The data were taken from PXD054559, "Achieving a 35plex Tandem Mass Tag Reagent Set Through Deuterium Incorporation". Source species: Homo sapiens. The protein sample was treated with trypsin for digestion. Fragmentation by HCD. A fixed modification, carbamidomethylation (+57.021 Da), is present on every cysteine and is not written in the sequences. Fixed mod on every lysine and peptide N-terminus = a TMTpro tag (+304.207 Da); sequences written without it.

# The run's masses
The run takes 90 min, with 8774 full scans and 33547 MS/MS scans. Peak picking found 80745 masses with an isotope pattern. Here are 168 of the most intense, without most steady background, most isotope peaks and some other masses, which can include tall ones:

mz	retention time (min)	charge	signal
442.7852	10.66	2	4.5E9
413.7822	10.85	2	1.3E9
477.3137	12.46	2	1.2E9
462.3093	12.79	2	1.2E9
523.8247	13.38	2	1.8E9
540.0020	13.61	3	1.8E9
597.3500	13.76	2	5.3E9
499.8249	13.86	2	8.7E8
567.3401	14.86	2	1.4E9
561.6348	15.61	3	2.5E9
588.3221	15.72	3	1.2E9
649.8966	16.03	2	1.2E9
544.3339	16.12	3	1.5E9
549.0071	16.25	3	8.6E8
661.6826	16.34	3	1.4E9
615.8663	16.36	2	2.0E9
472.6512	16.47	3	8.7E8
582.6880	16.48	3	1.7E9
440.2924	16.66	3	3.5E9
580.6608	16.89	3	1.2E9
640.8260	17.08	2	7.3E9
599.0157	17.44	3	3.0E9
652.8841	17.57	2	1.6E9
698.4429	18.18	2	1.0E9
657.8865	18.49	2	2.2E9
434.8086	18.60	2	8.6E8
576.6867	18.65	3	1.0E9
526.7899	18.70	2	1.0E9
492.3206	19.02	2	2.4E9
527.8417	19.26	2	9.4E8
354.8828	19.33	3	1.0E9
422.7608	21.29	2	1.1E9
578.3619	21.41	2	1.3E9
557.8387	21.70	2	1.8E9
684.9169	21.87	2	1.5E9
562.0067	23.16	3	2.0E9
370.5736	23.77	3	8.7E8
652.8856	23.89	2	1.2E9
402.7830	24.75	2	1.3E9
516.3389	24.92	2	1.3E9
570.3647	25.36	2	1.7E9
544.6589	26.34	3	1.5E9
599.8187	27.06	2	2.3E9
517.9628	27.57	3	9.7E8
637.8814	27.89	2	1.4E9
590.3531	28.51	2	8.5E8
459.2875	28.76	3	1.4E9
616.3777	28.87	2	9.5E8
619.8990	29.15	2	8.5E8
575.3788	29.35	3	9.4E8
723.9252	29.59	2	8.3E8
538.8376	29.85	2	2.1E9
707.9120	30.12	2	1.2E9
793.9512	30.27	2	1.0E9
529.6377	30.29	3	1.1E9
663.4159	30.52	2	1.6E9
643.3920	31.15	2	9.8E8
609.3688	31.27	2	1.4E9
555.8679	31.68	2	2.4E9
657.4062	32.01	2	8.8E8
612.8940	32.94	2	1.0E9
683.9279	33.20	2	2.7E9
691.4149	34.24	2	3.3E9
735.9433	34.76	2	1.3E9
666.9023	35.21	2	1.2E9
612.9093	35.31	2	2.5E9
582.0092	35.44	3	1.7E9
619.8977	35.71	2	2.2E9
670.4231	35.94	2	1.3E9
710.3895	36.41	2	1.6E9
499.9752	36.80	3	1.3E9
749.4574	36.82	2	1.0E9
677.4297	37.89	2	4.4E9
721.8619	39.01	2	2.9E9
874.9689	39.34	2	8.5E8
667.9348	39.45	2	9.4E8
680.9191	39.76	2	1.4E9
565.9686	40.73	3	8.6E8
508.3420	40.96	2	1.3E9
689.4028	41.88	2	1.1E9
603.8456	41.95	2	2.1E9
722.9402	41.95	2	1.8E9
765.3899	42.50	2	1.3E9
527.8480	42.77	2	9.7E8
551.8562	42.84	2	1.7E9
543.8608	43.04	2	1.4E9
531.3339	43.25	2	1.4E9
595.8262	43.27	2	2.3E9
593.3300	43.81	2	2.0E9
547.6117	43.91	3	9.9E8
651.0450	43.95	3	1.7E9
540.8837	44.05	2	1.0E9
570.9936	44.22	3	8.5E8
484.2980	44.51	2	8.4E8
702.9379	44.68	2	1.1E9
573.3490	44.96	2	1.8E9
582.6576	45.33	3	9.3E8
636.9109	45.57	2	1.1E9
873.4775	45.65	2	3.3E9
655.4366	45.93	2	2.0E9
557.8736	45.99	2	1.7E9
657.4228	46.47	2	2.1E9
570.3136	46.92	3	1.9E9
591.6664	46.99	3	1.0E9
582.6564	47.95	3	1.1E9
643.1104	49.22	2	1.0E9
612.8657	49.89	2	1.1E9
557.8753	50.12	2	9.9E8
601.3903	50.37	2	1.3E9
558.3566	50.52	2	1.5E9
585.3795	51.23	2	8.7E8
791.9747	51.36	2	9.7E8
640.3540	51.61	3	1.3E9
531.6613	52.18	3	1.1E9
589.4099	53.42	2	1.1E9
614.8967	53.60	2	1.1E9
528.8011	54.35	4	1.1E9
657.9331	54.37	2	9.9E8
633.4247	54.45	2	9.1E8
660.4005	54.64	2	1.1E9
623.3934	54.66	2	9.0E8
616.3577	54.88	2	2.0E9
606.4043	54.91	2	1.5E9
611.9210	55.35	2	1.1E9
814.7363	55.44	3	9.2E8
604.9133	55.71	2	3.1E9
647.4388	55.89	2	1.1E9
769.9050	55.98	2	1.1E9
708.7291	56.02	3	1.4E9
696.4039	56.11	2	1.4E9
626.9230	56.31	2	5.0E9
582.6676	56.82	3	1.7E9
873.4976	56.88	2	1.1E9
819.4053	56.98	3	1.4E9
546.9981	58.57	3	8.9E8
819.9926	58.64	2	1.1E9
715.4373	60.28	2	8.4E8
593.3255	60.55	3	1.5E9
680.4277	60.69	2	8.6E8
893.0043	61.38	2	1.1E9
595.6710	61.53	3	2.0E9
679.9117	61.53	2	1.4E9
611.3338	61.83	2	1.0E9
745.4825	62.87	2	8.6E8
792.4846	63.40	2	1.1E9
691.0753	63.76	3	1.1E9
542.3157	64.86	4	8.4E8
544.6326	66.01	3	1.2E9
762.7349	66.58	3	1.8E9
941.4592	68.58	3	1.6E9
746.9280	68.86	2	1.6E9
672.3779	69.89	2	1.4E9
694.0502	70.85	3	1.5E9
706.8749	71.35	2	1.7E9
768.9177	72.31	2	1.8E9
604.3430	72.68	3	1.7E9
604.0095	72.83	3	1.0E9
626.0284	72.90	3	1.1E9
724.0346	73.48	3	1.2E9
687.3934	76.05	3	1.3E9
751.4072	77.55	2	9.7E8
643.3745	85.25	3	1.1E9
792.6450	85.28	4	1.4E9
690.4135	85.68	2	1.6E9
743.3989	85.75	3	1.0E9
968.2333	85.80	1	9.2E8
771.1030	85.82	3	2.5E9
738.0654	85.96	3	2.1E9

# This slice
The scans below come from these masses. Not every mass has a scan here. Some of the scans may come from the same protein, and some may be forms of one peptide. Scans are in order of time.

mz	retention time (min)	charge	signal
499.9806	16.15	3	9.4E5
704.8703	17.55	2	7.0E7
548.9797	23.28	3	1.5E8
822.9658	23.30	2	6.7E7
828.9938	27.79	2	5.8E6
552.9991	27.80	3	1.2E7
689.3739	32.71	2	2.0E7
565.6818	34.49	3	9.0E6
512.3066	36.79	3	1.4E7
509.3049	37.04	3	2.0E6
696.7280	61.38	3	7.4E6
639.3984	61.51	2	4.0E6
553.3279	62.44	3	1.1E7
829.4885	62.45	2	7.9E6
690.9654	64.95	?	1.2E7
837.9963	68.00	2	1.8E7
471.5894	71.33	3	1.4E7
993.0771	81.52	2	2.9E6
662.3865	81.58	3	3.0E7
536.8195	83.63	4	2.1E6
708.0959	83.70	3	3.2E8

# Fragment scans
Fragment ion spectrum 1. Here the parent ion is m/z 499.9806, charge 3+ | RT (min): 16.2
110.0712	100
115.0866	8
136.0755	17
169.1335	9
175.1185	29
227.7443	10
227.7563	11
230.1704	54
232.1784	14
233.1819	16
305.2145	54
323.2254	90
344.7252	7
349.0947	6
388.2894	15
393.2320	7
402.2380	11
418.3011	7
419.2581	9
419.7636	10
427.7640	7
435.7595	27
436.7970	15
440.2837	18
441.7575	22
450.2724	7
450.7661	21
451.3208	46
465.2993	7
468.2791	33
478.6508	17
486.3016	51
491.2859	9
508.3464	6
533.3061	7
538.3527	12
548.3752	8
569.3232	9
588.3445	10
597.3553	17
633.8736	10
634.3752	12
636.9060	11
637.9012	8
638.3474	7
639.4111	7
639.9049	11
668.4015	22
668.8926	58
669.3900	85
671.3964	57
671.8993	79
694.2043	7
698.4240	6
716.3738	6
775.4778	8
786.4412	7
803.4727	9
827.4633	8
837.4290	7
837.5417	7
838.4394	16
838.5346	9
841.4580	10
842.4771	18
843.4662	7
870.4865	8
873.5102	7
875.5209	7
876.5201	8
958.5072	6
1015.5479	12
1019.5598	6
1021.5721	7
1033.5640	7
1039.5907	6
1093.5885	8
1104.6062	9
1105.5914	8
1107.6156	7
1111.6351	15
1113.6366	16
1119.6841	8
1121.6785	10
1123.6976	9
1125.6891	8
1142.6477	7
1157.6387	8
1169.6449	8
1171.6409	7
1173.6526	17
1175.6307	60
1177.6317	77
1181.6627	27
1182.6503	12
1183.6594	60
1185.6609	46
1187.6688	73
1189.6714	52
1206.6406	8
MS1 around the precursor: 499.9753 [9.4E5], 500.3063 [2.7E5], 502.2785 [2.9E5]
Best hit: none found

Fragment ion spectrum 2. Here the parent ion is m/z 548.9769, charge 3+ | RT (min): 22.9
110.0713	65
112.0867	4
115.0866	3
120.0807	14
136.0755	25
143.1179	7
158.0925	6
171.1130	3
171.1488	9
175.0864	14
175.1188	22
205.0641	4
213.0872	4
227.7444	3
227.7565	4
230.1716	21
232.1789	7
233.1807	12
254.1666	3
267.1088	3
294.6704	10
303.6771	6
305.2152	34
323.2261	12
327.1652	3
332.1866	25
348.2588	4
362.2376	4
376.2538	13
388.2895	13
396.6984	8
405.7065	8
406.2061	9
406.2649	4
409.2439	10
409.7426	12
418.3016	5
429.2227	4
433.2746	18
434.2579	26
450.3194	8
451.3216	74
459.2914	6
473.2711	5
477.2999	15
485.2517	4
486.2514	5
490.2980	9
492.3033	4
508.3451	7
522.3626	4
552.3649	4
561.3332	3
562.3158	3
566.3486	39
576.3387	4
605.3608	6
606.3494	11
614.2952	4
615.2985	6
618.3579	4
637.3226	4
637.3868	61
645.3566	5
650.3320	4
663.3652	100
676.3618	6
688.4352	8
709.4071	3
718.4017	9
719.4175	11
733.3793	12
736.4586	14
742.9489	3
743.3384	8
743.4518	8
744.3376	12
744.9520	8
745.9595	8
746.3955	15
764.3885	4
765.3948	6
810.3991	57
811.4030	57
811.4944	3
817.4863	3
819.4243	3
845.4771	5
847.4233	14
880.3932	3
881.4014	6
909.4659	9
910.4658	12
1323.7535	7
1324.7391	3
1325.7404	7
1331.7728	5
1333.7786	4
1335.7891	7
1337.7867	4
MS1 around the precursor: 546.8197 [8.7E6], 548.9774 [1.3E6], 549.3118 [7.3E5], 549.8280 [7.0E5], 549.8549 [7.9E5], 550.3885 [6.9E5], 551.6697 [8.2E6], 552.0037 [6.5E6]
Best hit: ATEGM[Oxidation]VVADK, 0.99
Peaks accounted for:
  305.2152 whole tag
  348.2588 a1
  376.2538 b1
  451.3216 y1
  459.2914 b2-H2O
  477.2999 b2
  566.3486 y2
  606.3494 b3
  637.3868 y3
  645.3566 b4-H2O
  663.3652 b4
  719.4175 y4-NH3
  736.4586 y4
  810.3991 b5
  811.4030 b5 13C
  845.4771 b6-CH4SO
  909.4659 b6

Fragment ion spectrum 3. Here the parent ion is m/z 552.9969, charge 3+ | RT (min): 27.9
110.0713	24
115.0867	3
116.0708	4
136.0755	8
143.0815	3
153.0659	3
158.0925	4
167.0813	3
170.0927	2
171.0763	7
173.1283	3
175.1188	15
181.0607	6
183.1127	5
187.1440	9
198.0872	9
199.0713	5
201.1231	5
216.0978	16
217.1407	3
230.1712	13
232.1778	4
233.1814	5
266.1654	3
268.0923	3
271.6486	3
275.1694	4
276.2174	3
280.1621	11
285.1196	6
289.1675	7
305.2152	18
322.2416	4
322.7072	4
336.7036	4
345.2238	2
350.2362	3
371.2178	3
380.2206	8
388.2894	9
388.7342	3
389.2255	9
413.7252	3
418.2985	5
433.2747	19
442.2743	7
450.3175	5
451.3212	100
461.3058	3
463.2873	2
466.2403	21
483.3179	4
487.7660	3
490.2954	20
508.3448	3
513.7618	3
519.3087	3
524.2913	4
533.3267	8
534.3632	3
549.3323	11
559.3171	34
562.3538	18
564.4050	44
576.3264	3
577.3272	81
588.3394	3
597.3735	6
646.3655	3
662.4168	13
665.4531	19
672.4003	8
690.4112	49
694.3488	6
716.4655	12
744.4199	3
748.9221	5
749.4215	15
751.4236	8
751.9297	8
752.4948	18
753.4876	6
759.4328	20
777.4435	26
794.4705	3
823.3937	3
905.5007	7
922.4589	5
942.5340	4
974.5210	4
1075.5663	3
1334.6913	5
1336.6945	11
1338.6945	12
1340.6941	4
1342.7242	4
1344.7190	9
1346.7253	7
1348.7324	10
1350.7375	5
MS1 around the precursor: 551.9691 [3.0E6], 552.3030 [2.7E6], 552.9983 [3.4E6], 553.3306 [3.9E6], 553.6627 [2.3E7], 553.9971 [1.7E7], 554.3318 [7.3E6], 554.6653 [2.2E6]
Best hit: QGSLSQSTLK, 0.99
Peaks accounted for:
  173.1283 internal SL-CO
  183.1127 internal SL-H2O
  198.0872 internal SQ-H2O
  201.1231 internal SL
  216.0978 internal SQ
  305.2152 whole tag
  433.2747 b1
  451.3212 y1
  490.2954 b2
  549.3323 a3
  559.3171 b3-H2O
  564.4050 y2
  577.3272 b3
  662.4168 a4
  665.4531 y3
  672.4003 b4-H2O
  690.4112 b4
  759.4328 b5-H2O
  777.4435 b5
  905.5007 b6
  974.5210 b7-H2O
  1075.5663 b8-H2O

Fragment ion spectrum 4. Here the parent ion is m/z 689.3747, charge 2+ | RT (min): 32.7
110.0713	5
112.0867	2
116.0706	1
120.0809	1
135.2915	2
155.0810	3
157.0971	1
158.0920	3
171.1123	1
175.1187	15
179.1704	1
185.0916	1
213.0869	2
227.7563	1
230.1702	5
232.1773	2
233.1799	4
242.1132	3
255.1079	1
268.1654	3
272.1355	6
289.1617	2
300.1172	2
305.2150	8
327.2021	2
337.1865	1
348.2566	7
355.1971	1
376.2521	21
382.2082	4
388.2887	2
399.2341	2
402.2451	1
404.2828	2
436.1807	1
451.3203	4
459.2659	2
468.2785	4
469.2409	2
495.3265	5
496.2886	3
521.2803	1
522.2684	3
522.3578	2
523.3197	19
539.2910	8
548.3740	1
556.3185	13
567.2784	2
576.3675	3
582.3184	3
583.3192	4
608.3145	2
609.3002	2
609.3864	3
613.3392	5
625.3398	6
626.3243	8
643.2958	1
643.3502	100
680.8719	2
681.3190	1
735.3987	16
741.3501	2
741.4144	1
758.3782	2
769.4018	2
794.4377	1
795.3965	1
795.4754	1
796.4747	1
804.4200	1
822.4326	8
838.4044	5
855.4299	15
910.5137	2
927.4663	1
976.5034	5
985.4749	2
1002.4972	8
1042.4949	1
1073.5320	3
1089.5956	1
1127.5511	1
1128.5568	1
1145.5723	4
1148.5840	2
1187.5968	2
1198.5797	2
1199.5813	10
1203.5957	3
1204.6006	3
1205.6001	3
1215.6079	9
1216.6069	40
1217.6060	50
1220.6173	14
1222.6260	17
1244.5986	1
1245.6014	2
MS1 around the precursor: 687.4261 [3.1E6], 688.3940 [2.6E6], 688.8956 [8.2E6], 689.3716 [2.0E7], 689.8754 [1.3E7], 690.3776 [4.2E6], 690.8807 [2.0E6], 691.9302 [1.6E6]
Best hit: AFPDSPGLNR, 0.99
Peaks accounted for:
  112.0867 imm R-NH3
  120.0809 imm F
  155.0810 internal PG
  157.0971 internal SP-CO
  158.0920 y1-NH3
  171.1123 internal GL
  175.1187 y1
  185.0916 internal SP
  213.0869 internal PD
  242.1132 internal SPG
  268.1654 internal PGL
  272.1355 y2-NH3
  289.1617 y2
  300.1172 internal PDS
  305.2150 whole tag
  348.2566 a1
  355.1971 internal SPGL
  376.2521 b1
  382.2082 internal PGLN
  402.2451 y3
  459.2659 y4
  495.3265 a2
  523.3197 b2
  539.2910 y5-NH3
  556.3185 y5
  567.2784 internal PDSPGL
  625.3398 y6-H2O
  626.3243 y6-NH3
  643.3502 y6
  735.3987 b4
  741.3501 y7-NH3
  758.3782 y7
  794.4377 a5
  804.4200 b5-H2O
  822.4326 b5
  838.4044 y8-NH3
  855.4299 y8
  976.5034 b7
  985.4749 y9-NH3
  1002.4972 y9
  1089.5956 b8

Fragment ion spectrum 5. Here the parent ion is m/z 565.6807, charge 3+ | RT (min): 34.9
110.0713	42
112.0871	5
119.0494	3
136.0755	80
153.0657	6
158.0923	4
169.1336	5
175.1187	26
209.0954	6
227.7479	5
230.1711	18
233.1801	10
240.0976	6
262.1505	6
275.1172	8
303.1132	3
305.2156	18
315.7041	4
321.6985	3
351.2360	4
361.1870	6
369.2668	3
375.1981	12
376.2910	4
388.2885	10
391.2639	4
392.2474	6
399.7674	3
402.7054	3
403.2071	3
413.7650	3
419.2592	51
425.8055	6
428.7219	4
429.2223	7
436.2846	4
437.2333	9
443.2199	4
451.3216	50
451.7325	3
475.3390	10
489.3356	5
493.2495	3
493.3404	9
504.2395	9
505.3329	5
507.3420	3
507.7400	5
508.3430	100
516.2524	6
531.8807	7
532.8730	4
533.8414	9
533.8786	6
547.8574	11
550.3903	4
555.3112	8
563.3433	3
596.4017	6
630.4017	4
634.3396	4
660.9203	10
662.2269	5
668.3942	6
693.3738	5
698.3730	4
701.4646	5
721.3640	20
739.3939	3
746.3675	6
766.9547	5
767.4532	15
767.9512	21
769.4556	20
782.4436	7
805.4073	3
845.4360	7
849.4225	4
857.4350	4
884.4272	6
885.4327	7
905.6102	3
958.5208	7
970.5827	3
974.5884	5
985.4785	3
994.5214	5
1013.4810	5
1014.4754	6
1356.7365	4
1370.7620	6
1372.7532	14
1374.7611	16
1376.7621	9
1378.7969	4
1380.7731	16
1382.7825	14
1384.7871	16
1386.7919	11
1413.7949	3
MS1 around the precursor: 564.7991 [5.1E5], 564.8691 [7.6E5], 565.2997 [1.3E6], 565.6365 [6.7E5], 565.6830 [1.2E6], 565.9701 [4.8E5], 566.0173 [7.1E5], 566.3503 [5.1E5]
Best hit: KLVIEEAER, 0.85
Peaks accounted for:
  112.0871 imm R-NH3
  158.0923 y1-NH3
  175.1187 y1
  305.2156 whole tag
  369.2668 b1²⁺
  375.1981 y3
  425.8055 b2²⁺
  475.3390 b3²⁺
  504.2395 y4
  531.8807 b4²⁺
  596.4017 b5²⁺
  660.9203 b6²⁺
  746.3675 y6
  845.4360 y7
  958.5208 y8

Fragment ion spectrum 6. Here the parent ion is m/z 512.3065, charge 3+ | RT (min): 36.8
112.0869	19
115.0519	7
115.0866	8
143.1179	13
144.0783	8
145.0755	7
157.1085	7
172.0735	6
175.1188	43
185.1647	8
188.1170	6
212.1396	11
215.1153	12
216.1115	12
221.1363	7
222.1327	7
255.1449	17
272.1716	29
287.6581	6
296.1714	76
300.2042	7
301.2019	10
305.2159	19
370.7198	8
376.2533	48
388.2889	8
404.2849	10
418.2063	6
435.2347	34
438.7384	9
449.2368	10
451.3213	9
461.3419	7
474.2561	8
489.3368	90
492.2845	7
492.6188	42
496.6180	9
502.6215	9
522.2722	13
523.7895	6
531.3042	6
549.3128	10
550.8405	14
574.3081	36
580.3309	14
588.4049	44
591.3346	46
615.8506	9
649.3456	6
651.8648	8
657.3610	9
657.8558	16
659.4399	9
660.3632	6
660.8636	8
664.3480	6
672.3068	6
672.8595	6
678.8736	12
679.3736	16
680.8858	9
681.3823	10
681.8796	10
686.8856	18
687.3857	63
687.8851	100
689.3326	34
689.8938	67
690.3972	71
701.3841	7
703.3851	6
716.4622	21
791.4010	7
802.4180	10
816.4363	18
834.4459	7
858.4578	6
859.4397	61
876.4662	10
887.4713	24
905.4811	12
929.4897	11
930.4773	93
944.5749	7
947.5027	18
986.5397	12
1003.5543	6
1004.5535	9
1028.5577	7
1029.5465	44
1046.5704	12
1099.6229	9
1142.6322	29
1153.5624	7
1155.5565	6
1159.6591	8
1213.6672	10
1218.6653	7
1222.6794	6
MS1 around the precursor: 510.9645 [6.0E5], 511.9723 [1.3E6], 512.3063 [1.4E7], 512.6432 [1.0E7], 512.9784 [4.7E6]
Best hit: ALVAGIDRYPR, 0.99
Peaks accounted for:
  112.0869 imm R-NH3
  157.1085 y1-H2O
  175.1188 y1
  255.1449 y2-NH3
  272.1716 y2
  287.6581 y4-NH3²⁺
  296.1714 y4²⁺
  305.2159 whole tag
  376.2533 b1
  418.2063 y3-NH3
  435.2347 y3
  438.7384 y7²⁺
  461.3419 a2
  474.2561 y8²⁺
  489.3368 b2
  523.7895 y9²⁺
  550.8405 b8²⁺
  574.3081 y4-NH3
  580.3309 y10²⁺
  588.4049 b3
  591.3346 y4
  659.4399 b4
  689.3326 y5-NH3
  716.4622 b5
  802.4180 y6-NH3
  858.4578 y7-H2O
  859.4397 y7-NH3
  876.4662 y7
  929.4897 y8-H2O
  930.4773 y8-NH3
  944.5749 b7
  947.5027 y8
  1028.5577 y9-H2O
  1029.5465 y9-NH3
  1046.5704 y9
  1142.6322 y10-NH3
  1159.6591 y10

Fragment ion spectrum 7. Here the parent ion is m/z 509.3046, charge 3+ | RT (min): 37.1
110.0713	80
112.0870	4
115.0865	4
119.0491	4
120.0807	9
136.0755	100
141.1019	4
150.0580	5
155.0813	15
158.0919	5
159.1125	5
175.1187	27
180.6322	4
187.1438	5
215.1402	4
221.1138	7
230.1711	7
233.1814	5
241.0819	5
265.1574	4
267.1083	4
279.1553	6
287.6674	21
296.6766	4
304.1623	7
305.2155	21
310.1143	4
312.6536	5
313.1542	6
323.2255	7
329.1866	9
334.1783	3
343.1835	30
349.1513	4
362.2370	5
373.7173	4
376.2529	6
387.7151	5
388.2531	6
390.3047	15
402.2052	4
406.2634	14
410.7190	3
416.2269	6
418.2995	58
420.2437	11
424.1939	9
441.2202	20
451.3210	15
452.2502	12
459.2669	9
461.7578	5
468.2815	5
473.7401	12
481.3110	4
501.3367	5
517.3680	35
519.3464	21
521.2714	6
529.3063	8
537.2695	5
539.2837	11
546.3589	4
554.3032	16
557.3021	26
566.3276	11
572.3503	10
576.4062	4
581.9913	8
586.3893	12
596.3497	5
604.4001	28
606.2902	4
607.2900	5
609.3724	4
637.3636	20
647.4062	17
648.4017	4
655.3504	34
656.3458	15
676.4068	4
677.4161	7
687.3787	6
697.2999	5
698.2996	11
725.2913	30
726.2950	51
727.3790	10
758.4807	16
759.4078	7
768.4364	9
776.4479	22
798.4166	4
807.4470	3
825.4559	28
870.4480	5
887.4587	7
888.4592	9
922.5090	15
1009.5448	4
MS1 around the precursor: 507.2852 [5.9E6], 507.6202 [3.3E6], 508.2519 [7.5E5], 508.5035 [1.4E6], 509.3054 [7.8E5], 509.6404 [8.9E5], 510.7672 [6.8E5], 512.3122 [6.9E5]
Best hit: IVSPGLTIHER, 0.99
Peaks accounted for:
  110.0713 imm H
  112.0870 imm R-NH3
  158.0919 y1-NH3
  175.1187 y1
  221.1138 y3²⁺
  304.1623 y2
  305.2155 whole tag
  390.3047 a1
  418.2995 b1
  424.1939 y3-NH3
  441.2202 y3
  461.7578 y8²⁺
  517.3680 b2
  537.2695 y4-NH3
  554.3032 y4
  576.4062 a3
  586.3893 b3-H2O
  604.4001 b3
  655.3504 y5
  676.4068 b10²⁺
  758.4807 b5
  768.4364 y6
  807.4470 y7-H2O
  825.4559 y7
  922.5090 y8
  1009.5448 y9

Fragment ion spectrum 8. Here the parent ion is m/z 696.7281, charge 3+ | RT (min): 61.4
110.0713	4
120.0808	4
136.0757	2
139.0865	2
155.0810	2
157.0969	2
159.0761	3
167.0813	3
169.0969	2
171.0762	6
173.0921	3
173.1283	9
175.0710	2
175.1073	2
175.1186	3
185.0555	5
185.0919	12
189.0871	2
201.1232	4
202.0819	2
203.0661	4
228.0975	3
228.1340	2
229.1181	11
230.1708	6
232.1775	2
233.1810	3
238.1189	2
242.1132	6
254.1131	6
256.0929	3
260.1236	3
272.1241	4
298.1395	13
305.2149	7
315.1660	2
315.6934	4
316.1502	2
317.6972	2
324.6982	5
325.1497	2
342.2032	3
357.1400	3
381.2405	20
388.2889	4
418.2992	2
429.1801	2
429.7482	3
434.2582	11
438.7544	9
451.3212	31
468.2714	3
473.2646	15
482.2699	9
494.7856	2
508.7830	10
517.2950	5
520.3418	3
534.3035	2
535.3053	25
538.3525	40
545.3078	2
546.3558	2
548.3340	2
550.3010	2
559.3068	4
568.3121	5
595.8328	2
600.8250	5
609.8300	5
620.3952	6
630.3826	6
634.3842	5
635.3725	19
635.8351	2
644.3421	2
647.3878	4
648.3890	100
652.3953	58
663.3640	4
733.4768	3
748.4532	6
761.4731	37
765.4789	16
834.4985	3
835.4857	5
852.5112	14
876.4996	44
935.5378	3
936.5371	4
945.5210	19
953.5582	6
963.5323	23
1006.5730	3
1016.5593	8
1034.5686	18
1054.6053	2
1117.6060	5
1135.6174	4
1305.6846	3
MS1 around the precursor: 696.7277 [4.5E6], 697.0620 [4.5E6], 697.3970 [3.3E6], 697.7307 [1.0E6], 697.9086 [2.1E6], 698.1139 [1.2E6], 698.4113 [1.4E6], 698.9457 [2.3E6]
Best hit: ETLLN[Deamidated]SATTSLNSK, 0.99
Peaks accounted for:
  155.0810 internal AT-H2O
  159.0761 internal SA
  171.0762 internal TS-H2O
  173.0921 internal AT
  173.1283 internal SL-CO
  175.0710 internal N[Deamidated]S-CO
  185.0555 internal N[Deamidated]S-H2O
  189.0871 internal TS
  201.1232 internal SL
  202.0819 internal NS
  203.0661 internal N[Deamidated]S
  228.1340 internal LN
  229.1181 internal LN[Deamidated]
  242.1132 internal SAT-H2O
  260.1236 internal SAT
  298.1395 internal LN[Deamidated]S-H2O
  305.2149 whole tag
  315.1660 internal SLN
  316.1502 internal LN[Deamidated]S
  317.6972 y3-H2O²⁺
  342.2032 internal LLN[Deamidated]
  434.2582 b1
  451.3212 y1
  517.2950 b2-H2O
  520.3418 y2-H2O
  535.3053 b2
  538.3525 y2
  620.3952 a3
  630.3826 b3-H2O
  634.3842 y3-H2O
  635.3725 y3-NH3
  648.3890 b3
  652.3953 y3
  733.4768 a4
  748.4532 y4-NH3
  761.4731 b4
  765.4789 y4
  834.4985 y5-H2O
  835.4857 y5-NH3
  852.5112 y5
  876.4996 b5
  935.5378 a6
  936.5371 y6-NH3
  945.5210 b6-H2O
  953.5582 y6
  963.5323 b6
  1006.5730 a7
  1016.5593 b7-H2O
  1034.5686 b7
  1054.6053 y7
  1117.6060 b8-H2O
  1135.6174 b8
  1305.6846 b10-H2O

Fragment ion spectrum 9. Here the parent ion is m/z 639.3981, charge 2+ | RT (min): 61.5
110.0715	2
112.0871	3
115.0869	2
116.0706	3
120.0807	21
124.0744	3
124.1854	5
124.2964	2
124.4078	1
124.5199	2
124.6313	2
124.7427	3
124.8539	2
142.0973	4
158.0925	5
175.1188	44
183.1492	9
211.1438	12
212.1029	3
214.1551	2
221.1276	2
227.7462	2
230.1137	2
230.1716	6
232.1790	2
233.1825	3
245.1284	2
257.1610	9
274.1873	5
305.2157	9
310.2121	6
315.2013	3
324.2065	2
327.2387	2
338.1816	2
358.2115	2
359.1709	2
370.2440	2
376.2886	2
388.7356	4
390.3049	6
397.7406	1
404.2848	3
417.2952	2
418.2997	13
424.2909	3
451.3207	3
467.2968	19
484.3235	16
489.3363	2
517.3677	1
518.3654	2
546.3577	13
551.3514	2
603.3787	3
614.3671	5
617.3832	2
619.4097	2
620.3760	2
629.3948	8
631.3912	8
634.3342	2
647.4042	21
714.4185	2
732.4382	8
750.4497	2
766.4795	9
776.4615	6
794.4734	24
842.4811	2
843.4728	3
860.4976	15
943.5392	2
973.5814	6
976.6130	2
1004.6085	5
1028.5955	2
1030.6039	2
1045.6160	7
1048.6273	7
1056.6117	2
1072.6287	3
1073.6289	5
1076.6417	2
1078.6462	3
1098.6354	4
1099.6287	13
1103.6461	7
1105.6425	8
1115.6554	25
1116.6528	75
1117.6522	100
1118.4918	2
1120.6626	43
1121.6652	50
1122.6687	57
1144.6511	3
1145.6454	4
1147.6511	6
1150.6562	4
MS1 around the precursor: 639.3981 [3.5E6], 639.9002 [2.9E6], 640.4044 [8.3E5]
Best hit: LQTFPLVR, 0.99
Peaks accounted for:
  112.0871 imm R-NH3
  120.0807 imm F
  158.0925 y1-NH3
  175.1188 y1
  257.1610 y2-NH3
  274.1873 y2
  305.2157 whole tag
  310.2121 internal PLV
  358.2115 y6-NH3²⁺
  370.2440 y3-NH3
  390.3049 a1
  418.2997 b1
  467.2968 y4-NH3
  484.3235 y4
  518.3654 a2
  546.3577 b2
  614.3671 y5-NH3
  619.4097 a3
  629.3948 b3-H2O
  631.3912 y5
  647.4042 b3
  732.4382 y6
  766.4795 a4
  776.4615 b4-H2O
  794.4734 b4
  842.4811 y7-H2O
  843.4728 y7-NH3
  860.4976 y7
  976.6130 a6
  1004.6085 b6

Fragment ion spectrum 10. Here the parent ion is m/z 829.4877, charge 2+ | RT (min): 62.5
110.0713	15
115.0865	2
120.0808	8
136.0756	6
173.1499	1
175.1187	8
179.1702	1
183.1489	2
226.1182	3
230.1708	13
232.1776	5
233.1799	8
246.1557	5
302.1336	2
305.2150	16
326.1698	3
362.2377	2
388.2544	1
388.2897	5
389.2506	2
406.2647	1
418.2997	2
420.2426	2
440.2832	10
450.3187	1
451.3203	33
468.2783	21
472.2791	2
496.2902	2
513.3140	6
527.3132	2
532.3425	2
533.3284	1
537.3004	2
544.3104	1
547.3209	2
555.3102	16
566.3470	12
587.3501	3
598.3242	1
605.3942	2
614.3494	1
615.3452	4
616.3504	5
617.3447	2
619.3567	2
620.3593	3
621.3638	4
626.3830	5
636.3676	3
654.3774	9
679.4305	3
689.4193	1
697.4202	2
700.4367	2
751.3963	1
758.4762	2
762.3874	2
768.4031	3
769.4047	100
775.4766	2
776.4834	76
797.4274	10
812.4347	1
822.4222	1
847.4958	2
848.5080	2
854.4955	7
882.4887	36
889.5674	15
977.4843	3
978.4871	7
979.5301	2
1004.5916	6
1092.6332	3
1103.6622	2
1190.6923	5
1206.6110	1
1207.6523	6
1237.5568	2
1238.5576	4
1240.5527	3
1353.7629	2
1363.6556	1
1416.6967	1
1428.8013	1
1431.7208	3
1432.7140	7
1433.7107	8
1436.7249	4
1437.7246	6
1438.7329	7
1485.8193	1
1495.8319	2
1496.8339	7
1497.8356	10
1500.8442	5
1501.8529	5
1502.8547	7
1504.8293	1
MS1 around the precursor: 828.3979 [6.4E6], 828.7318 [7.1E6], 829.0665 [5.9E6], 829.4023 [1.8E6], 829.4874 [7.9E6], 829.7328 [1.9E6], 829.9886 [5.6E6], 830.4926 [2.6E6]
Best hit: YSVDIPLDK, 0.99
Peaks accounted for:
  136.0756 imm Y
  302.1336 internal SVD
  305.2150 whole tag
  326.1698 internal DIP
  440.2832 a1
  451.3203 y1
  468.2783 b1
  527.3132 a2
  537.3004 b2-H2O
  555.3102 b2
  566.3470 y2
  626.3830 a3
  636.3676 b3-H2O
  654.3774 b3
  679.4305 y3
  751.3963 b4-H2O
  758.4762 y4-H2O
  769.4047 b4
  776.4834 y4
  854.4955 a5
  882.4887 b5
  889.5674 y5
  1004.5916 y6
  1092.6332 b7
  1103.6622 y7
  1190.6923 y8
  1207.6523 b8

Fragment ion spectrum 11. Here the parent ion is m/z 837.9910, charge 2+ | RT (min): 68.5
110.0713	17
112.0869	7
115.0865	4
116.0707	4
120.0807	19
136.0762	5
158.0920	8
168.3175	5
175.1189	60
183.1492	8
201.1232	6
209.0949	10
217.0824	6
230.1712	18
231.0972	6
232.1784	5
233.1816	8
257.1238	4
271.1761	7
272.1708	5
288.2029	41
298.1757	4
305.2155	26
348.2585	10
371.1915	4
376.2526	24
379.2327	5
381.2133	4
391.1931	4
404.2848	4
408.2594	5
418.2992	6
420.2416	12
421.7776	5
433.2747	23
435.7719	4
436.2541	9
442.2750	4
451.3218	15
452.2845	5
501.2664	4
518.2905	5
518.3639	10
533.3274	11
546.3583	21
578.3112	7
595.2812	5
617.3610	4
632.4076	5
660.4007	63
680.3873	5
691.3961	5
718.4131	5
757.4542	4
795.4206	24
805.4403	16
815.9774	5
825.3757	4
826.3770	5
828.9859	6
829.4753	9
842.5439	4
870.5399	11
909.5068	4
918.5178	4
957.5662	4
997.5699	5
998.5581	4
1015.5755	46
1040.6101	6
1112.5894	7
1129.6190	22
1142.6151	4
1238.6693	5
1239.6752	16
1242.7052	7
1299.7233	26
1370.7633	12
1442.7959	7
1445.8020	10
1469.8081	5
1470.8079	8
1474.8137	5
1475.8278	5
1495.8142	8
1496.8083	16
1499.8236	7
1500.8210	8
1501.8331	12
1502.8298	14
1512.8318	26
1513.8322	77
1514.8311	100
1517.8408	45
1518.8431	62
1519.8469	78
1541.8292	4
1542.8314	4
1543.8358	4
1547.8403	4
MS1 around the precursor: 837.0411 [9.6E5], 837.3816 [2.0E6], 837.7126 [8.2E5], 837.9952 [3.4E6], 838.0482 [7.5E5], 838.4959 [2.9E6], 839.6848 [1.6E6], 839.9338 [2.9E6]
Best hit: AGLNPISTVTELR, 0.99
Peaks accounted for:
  112.0869 imm R-NH3
  158.0920 y1-NH3
  175.1189 y1
  271.1761 y2-NH3
  288.2029 y2
  298.1757 internal PIS
  305.2155 whole tag
  348.2585 a1
  376.2526 b1
  433.2747 b2
  501.2664 y4-NH3
  518.2905 y4
  518.3639 a3
  546.3583 b3
  617.3610 y5
  632.4076 a4
  660.4007 b4
  718.4131 y6
  757.4542 b5
  805.4403 y7
  828.9859 precursor-H2O²⁺
  829.4753 precursor-NH3²⁺
  842.5439 a6
  870.5399 b6
  918.5178 y8
  957.5662 b7
  997.5699 y9-H2O
  998.5581 y9-NH3
  1015.5755 y9
  1040.6101 b8-H2O
  1112.5894 y10-NH3
  1129.6190 y10
  1242.7052 y11
  1299.7233 y12
  1370.7633 b11-NH3

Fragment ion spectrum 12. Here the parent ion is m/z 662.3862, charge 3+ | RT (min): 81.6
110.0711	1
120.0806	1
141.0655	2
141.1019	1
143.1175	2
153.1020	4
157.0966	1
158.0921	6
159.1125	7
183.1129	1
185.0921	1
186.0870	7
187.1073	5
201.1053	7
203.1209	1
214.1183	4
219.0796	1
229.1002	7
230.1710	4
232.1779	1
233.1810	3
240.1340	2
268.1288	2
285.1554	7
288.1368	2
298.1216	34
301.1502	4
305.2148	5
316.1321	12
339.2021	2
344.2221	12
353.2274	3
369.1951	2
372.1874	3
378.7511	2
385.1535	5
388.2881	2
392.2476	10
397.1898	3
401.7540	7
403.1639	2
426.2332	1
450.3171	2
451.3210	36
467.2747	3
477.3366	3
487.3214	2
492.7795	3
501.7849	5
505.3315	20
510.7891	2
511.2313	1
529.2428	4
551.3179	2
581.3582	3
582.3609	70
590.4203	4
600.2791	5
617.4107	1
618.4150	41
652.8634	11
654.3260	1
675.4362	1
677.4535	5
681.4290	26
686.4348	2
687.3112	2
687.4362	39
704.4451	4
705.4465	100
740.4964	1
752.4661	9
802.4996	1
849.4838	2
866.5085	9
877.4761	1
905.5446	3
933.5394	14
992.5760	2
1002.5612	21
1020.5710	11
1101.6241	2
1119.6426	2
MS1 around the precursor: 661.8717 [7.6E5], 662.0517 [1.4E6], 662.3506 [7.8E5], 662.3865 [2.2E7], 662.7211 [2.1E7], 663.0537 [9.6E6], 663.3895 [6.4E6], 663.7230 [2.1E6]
Best hit: SLLSPMSVNAVMK, 0.99
Peaks accounted for:
  157.0966 internal SP-CO
  158.0921 internal NA-CO
  159.1125 internal SV-CO
  185.0921 internal SP
  186.0870 internal NA
  187.1073 internal SV
  201.1053 internal PM-CO
  214.1183 internal VN
  219.0796 internal MS
  229.1002 internal PM
  285.1554 internal VNA
  298.1216 internal SPM-H2O
  301.1502 internal SVN
  305.2148 whole tag
  316.1321 internal SPM
  372.1874 internal SVNA
  392.2476 b1
  403.1639 internal SPMS
  451.3210 y1
  477.3366 a2
  487.3214 b2-H2O
  505.3315 b2
  529.2428 internal PMSVN
  582.3609 y2
  590.4203 a3
  600.2791 internal PMSVNA
  618.4150 b3
  677.4535 a4
  681.4290 y3
  687.4362 b4-H2O
  705.4465 b4
  752.4661 y4
  802.4996 b5
  849.4838 y5-NH3
  866.5085 y5
  905.5446 a6
  933.5394 b6
  992.5760 a7
  1002.5612 b7-H2O
  1020.5710 b7
  1101.6241 b8-H2O
  1119.6426 b8

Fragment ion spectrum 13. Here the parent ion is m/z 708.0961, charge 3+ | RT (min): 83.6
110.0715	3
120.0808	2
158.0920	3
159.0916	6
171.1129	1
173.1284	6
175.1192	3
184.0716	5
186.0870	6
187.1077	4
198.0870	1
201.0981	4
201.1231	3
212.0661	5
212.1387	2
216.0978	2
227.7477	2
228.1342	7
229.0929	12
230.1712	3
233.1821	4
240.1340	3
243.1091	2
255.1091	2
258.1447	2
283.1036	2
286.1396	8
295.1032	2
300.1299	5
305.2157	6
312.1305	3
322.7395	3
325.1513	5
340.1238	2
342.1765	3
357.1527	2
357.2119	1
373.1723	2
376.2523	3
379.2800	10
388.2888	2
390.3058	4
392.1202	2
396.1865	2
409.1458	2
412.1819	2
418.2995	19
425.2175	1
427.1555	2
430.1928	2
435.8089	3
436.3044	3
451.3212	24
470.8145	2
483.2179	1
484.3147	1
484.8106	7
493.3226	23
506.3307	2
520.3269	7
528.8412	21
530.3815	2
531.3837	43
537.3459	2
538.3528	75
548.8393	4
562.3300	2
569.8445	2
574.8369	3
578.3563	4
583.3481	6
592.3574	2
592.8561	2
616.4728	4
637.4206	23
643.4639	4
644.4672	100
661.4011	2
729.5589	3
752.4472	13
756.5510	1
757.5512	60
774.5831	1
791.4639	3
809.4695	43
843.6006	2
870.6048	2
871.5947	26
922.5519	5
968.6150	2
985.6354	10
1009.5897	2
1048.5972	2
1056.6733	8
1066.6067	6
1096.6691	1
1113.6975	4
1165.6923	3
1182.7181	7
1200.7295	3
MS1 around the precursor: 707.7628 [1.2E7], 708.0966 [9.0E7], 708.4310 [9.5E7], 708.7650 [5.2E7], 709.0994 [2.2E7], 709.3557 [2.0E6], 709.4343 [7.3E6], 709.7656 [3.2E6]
Best hit: LLLINNAGSLGDVSK, 0.99
Peaks accounted for:
  158.0920 internal NA-CO
  171.1129 internal LG
  173.1284 internal SL-CO
  186.0870 internal NA
  187.1077 internal VS
  198.0870 internal AGS-H2O
  201.0981 internal NN-CO
  201.1231 internal SL
  216.0978 internal AGS
  228.1342 internal IN
  229.0929 internal NN
  240.1340 internal GSL-H2O
  243.1091 internal NAG
  258.1447 internal GSL
  286.1396 internal LGD
  300.1299 internal NNA
  305.2157 whole tag
  342.1765 internal INN
  357.1527 internal NNAG
  373.1723 internal SLGD
  390.3058 a1
  418.2995 b1
  451.3212 y1
  531.3837 b2
  538.3528 y2
  616.4728 a3
  637.4206 y3
  644.4672 b3
  729.5589 a4
  752.4472 y4
  757.5512 b4
  791.4639 y5-H2O
  809.4695 y5
  843.6006 a5
  871.5947 b5
  922.5519 y6
  968.6150 b6-NH3
  985.6354 b6
  1009.5897 y7
  1048.5972 y8-H2O
  1056.6733 b7
  1066.6067 y8
  1096.6691 b8-NH3
  1113.6975 b8
  1182.7181 b9-H2O
  1200.7295 b9

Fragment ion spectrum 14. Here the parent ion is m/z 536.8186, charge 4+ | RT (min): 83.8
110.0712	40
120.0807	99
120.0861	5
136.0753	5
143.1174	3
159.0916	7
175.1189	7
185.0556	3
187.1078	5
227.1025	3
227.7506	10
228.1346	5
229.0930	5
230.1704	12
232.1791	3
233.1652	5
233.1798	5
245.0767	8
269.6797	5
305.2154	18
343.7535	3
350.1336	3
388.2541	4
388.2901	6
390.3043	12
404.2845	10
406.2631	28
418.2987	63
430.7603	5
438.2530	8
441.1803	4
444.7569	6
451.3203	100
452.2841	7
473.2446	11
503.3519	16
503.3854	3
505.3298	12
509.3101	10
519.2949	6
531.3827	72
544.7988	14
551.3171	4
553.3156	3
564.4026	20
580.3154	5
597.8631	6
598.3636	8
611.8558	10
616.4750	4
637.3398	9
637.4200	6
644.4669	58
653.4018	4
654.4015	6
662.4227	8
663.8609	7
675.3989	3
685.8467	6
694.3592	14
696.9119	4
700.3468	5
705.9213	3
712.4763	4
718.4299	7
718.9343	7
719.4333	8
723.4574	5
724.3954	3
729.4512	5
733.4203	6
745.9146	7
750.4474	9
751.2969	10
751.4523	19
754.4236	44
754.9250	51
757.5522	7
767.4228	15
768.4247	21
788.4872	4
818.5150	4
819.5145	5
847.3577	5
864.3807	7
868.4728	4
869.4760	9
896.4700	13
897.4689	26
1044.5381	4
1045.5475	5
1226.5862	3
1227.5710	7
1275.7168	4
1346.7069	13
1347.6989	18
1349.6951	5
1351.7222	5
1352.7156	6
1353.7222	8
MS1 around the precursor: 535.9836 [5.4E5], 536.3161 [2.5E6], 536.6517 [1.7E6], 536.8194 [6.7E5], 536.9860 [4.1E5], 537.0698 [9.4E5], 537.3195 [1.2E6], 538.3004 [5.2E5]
Against scan 13, the neutral mass is about 21.98 Da heavier. The peaks in common include that scan's b1, b2, b3, b4, y1 and y3.
Best hit: LLLINNAGSLGDVSK + a sodium ion in place of a proton (+21.982 Da) (site open), 0.90
Peaks accounted for:
  269.6797 y2²⁺
  305.2154 whole tag
  390.3043 a1
  418.2987 b1
  451.3203 y1
  503.3854 a2
  531.3827 b2
  544.7988 y8²⁺
  580.3154 y9²⁺
  616.4750 a3
  637.3398 y10²⁺
  637.4200 y3
  644.4669 b3
  685.8467 y11-NH3²⁺
  694.3592 y11²⁺
  757.5522 b4

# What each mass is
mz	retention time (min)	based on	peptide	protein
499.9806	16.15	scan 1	unknown	-
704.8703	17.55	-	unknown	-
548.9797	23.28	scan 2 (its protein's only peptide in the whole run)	ATEGM[Oxidation]VVADK	PSMB7 (rests on one peptide)
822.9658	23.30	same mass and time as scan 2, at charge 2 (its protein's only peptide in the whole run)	ATEGM[Oxidation]VVADK	PSMB7 (rests on one peptide)
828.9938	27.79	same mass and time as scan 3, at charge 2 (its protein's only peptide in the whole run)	QGSLSQSTLK	DDX11 (or a close relative) (rests on one peptide)
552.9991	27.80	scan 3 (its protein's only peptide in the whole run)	QGSLSQSTLK	DDX11 (or a close relative) (rests on one peptide)
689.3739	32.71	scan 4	AFPDSPGLNR	SPR
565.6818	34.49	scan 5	KLVIEEAER	CCT4
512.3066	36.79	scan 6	ALVAGIDRYPR	RPL27
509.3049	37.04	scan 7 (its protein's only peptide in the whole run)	IVSPGLTIHER	SYTL2 (rests on one peptide)
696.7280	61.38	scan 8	ETLLN[Deamidated]SATTSLNSK	CCT4
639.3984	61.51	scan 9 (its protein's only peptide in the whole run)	LQTFPLVR	DNAL4 (rests on one peptide)
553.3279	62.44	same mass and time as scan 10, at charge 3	YSVDIPLDK	RPL27
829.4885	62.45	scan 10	YSVDIPLDK	RPL27
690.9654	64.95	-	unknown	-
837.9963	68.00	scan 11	AGLNPISTVTELR	CCT4
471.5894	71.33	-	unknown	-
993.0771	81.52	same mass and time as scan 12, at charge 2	SLLSPMSVNAVMK	CCT4
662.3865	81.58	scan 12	SLLSPMSVNAVMK	CCT4
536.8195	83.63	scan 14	LLLINNAGSLGDVSK with a sodium ion in place of a proton (+21.982 Da) (unlocalised)	SPR
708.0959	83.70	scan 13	LLLINNAGSLGDVSK	SPR

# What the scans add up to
- Scans 4, 13 and 14: 2 peptides of Sepiapterin reductase (SPR, P35270). These scans cover residues 95-109 and 141-150 of its 261 residues.
- Scans 5, 8, 11 and 12: 4 peptides of T-complex protein 1 subunit delta (CCT4, P50991). These scans cover residues 161-174, 181-193, 395-403 and 469-481 of its 539 residues.
- Scans 6 and 10: 2 peptides of Large ribosomal subunit protein eL27 (RPL27, P61353). These scans cover residues 41-51 and 85-93 of its 136 residues.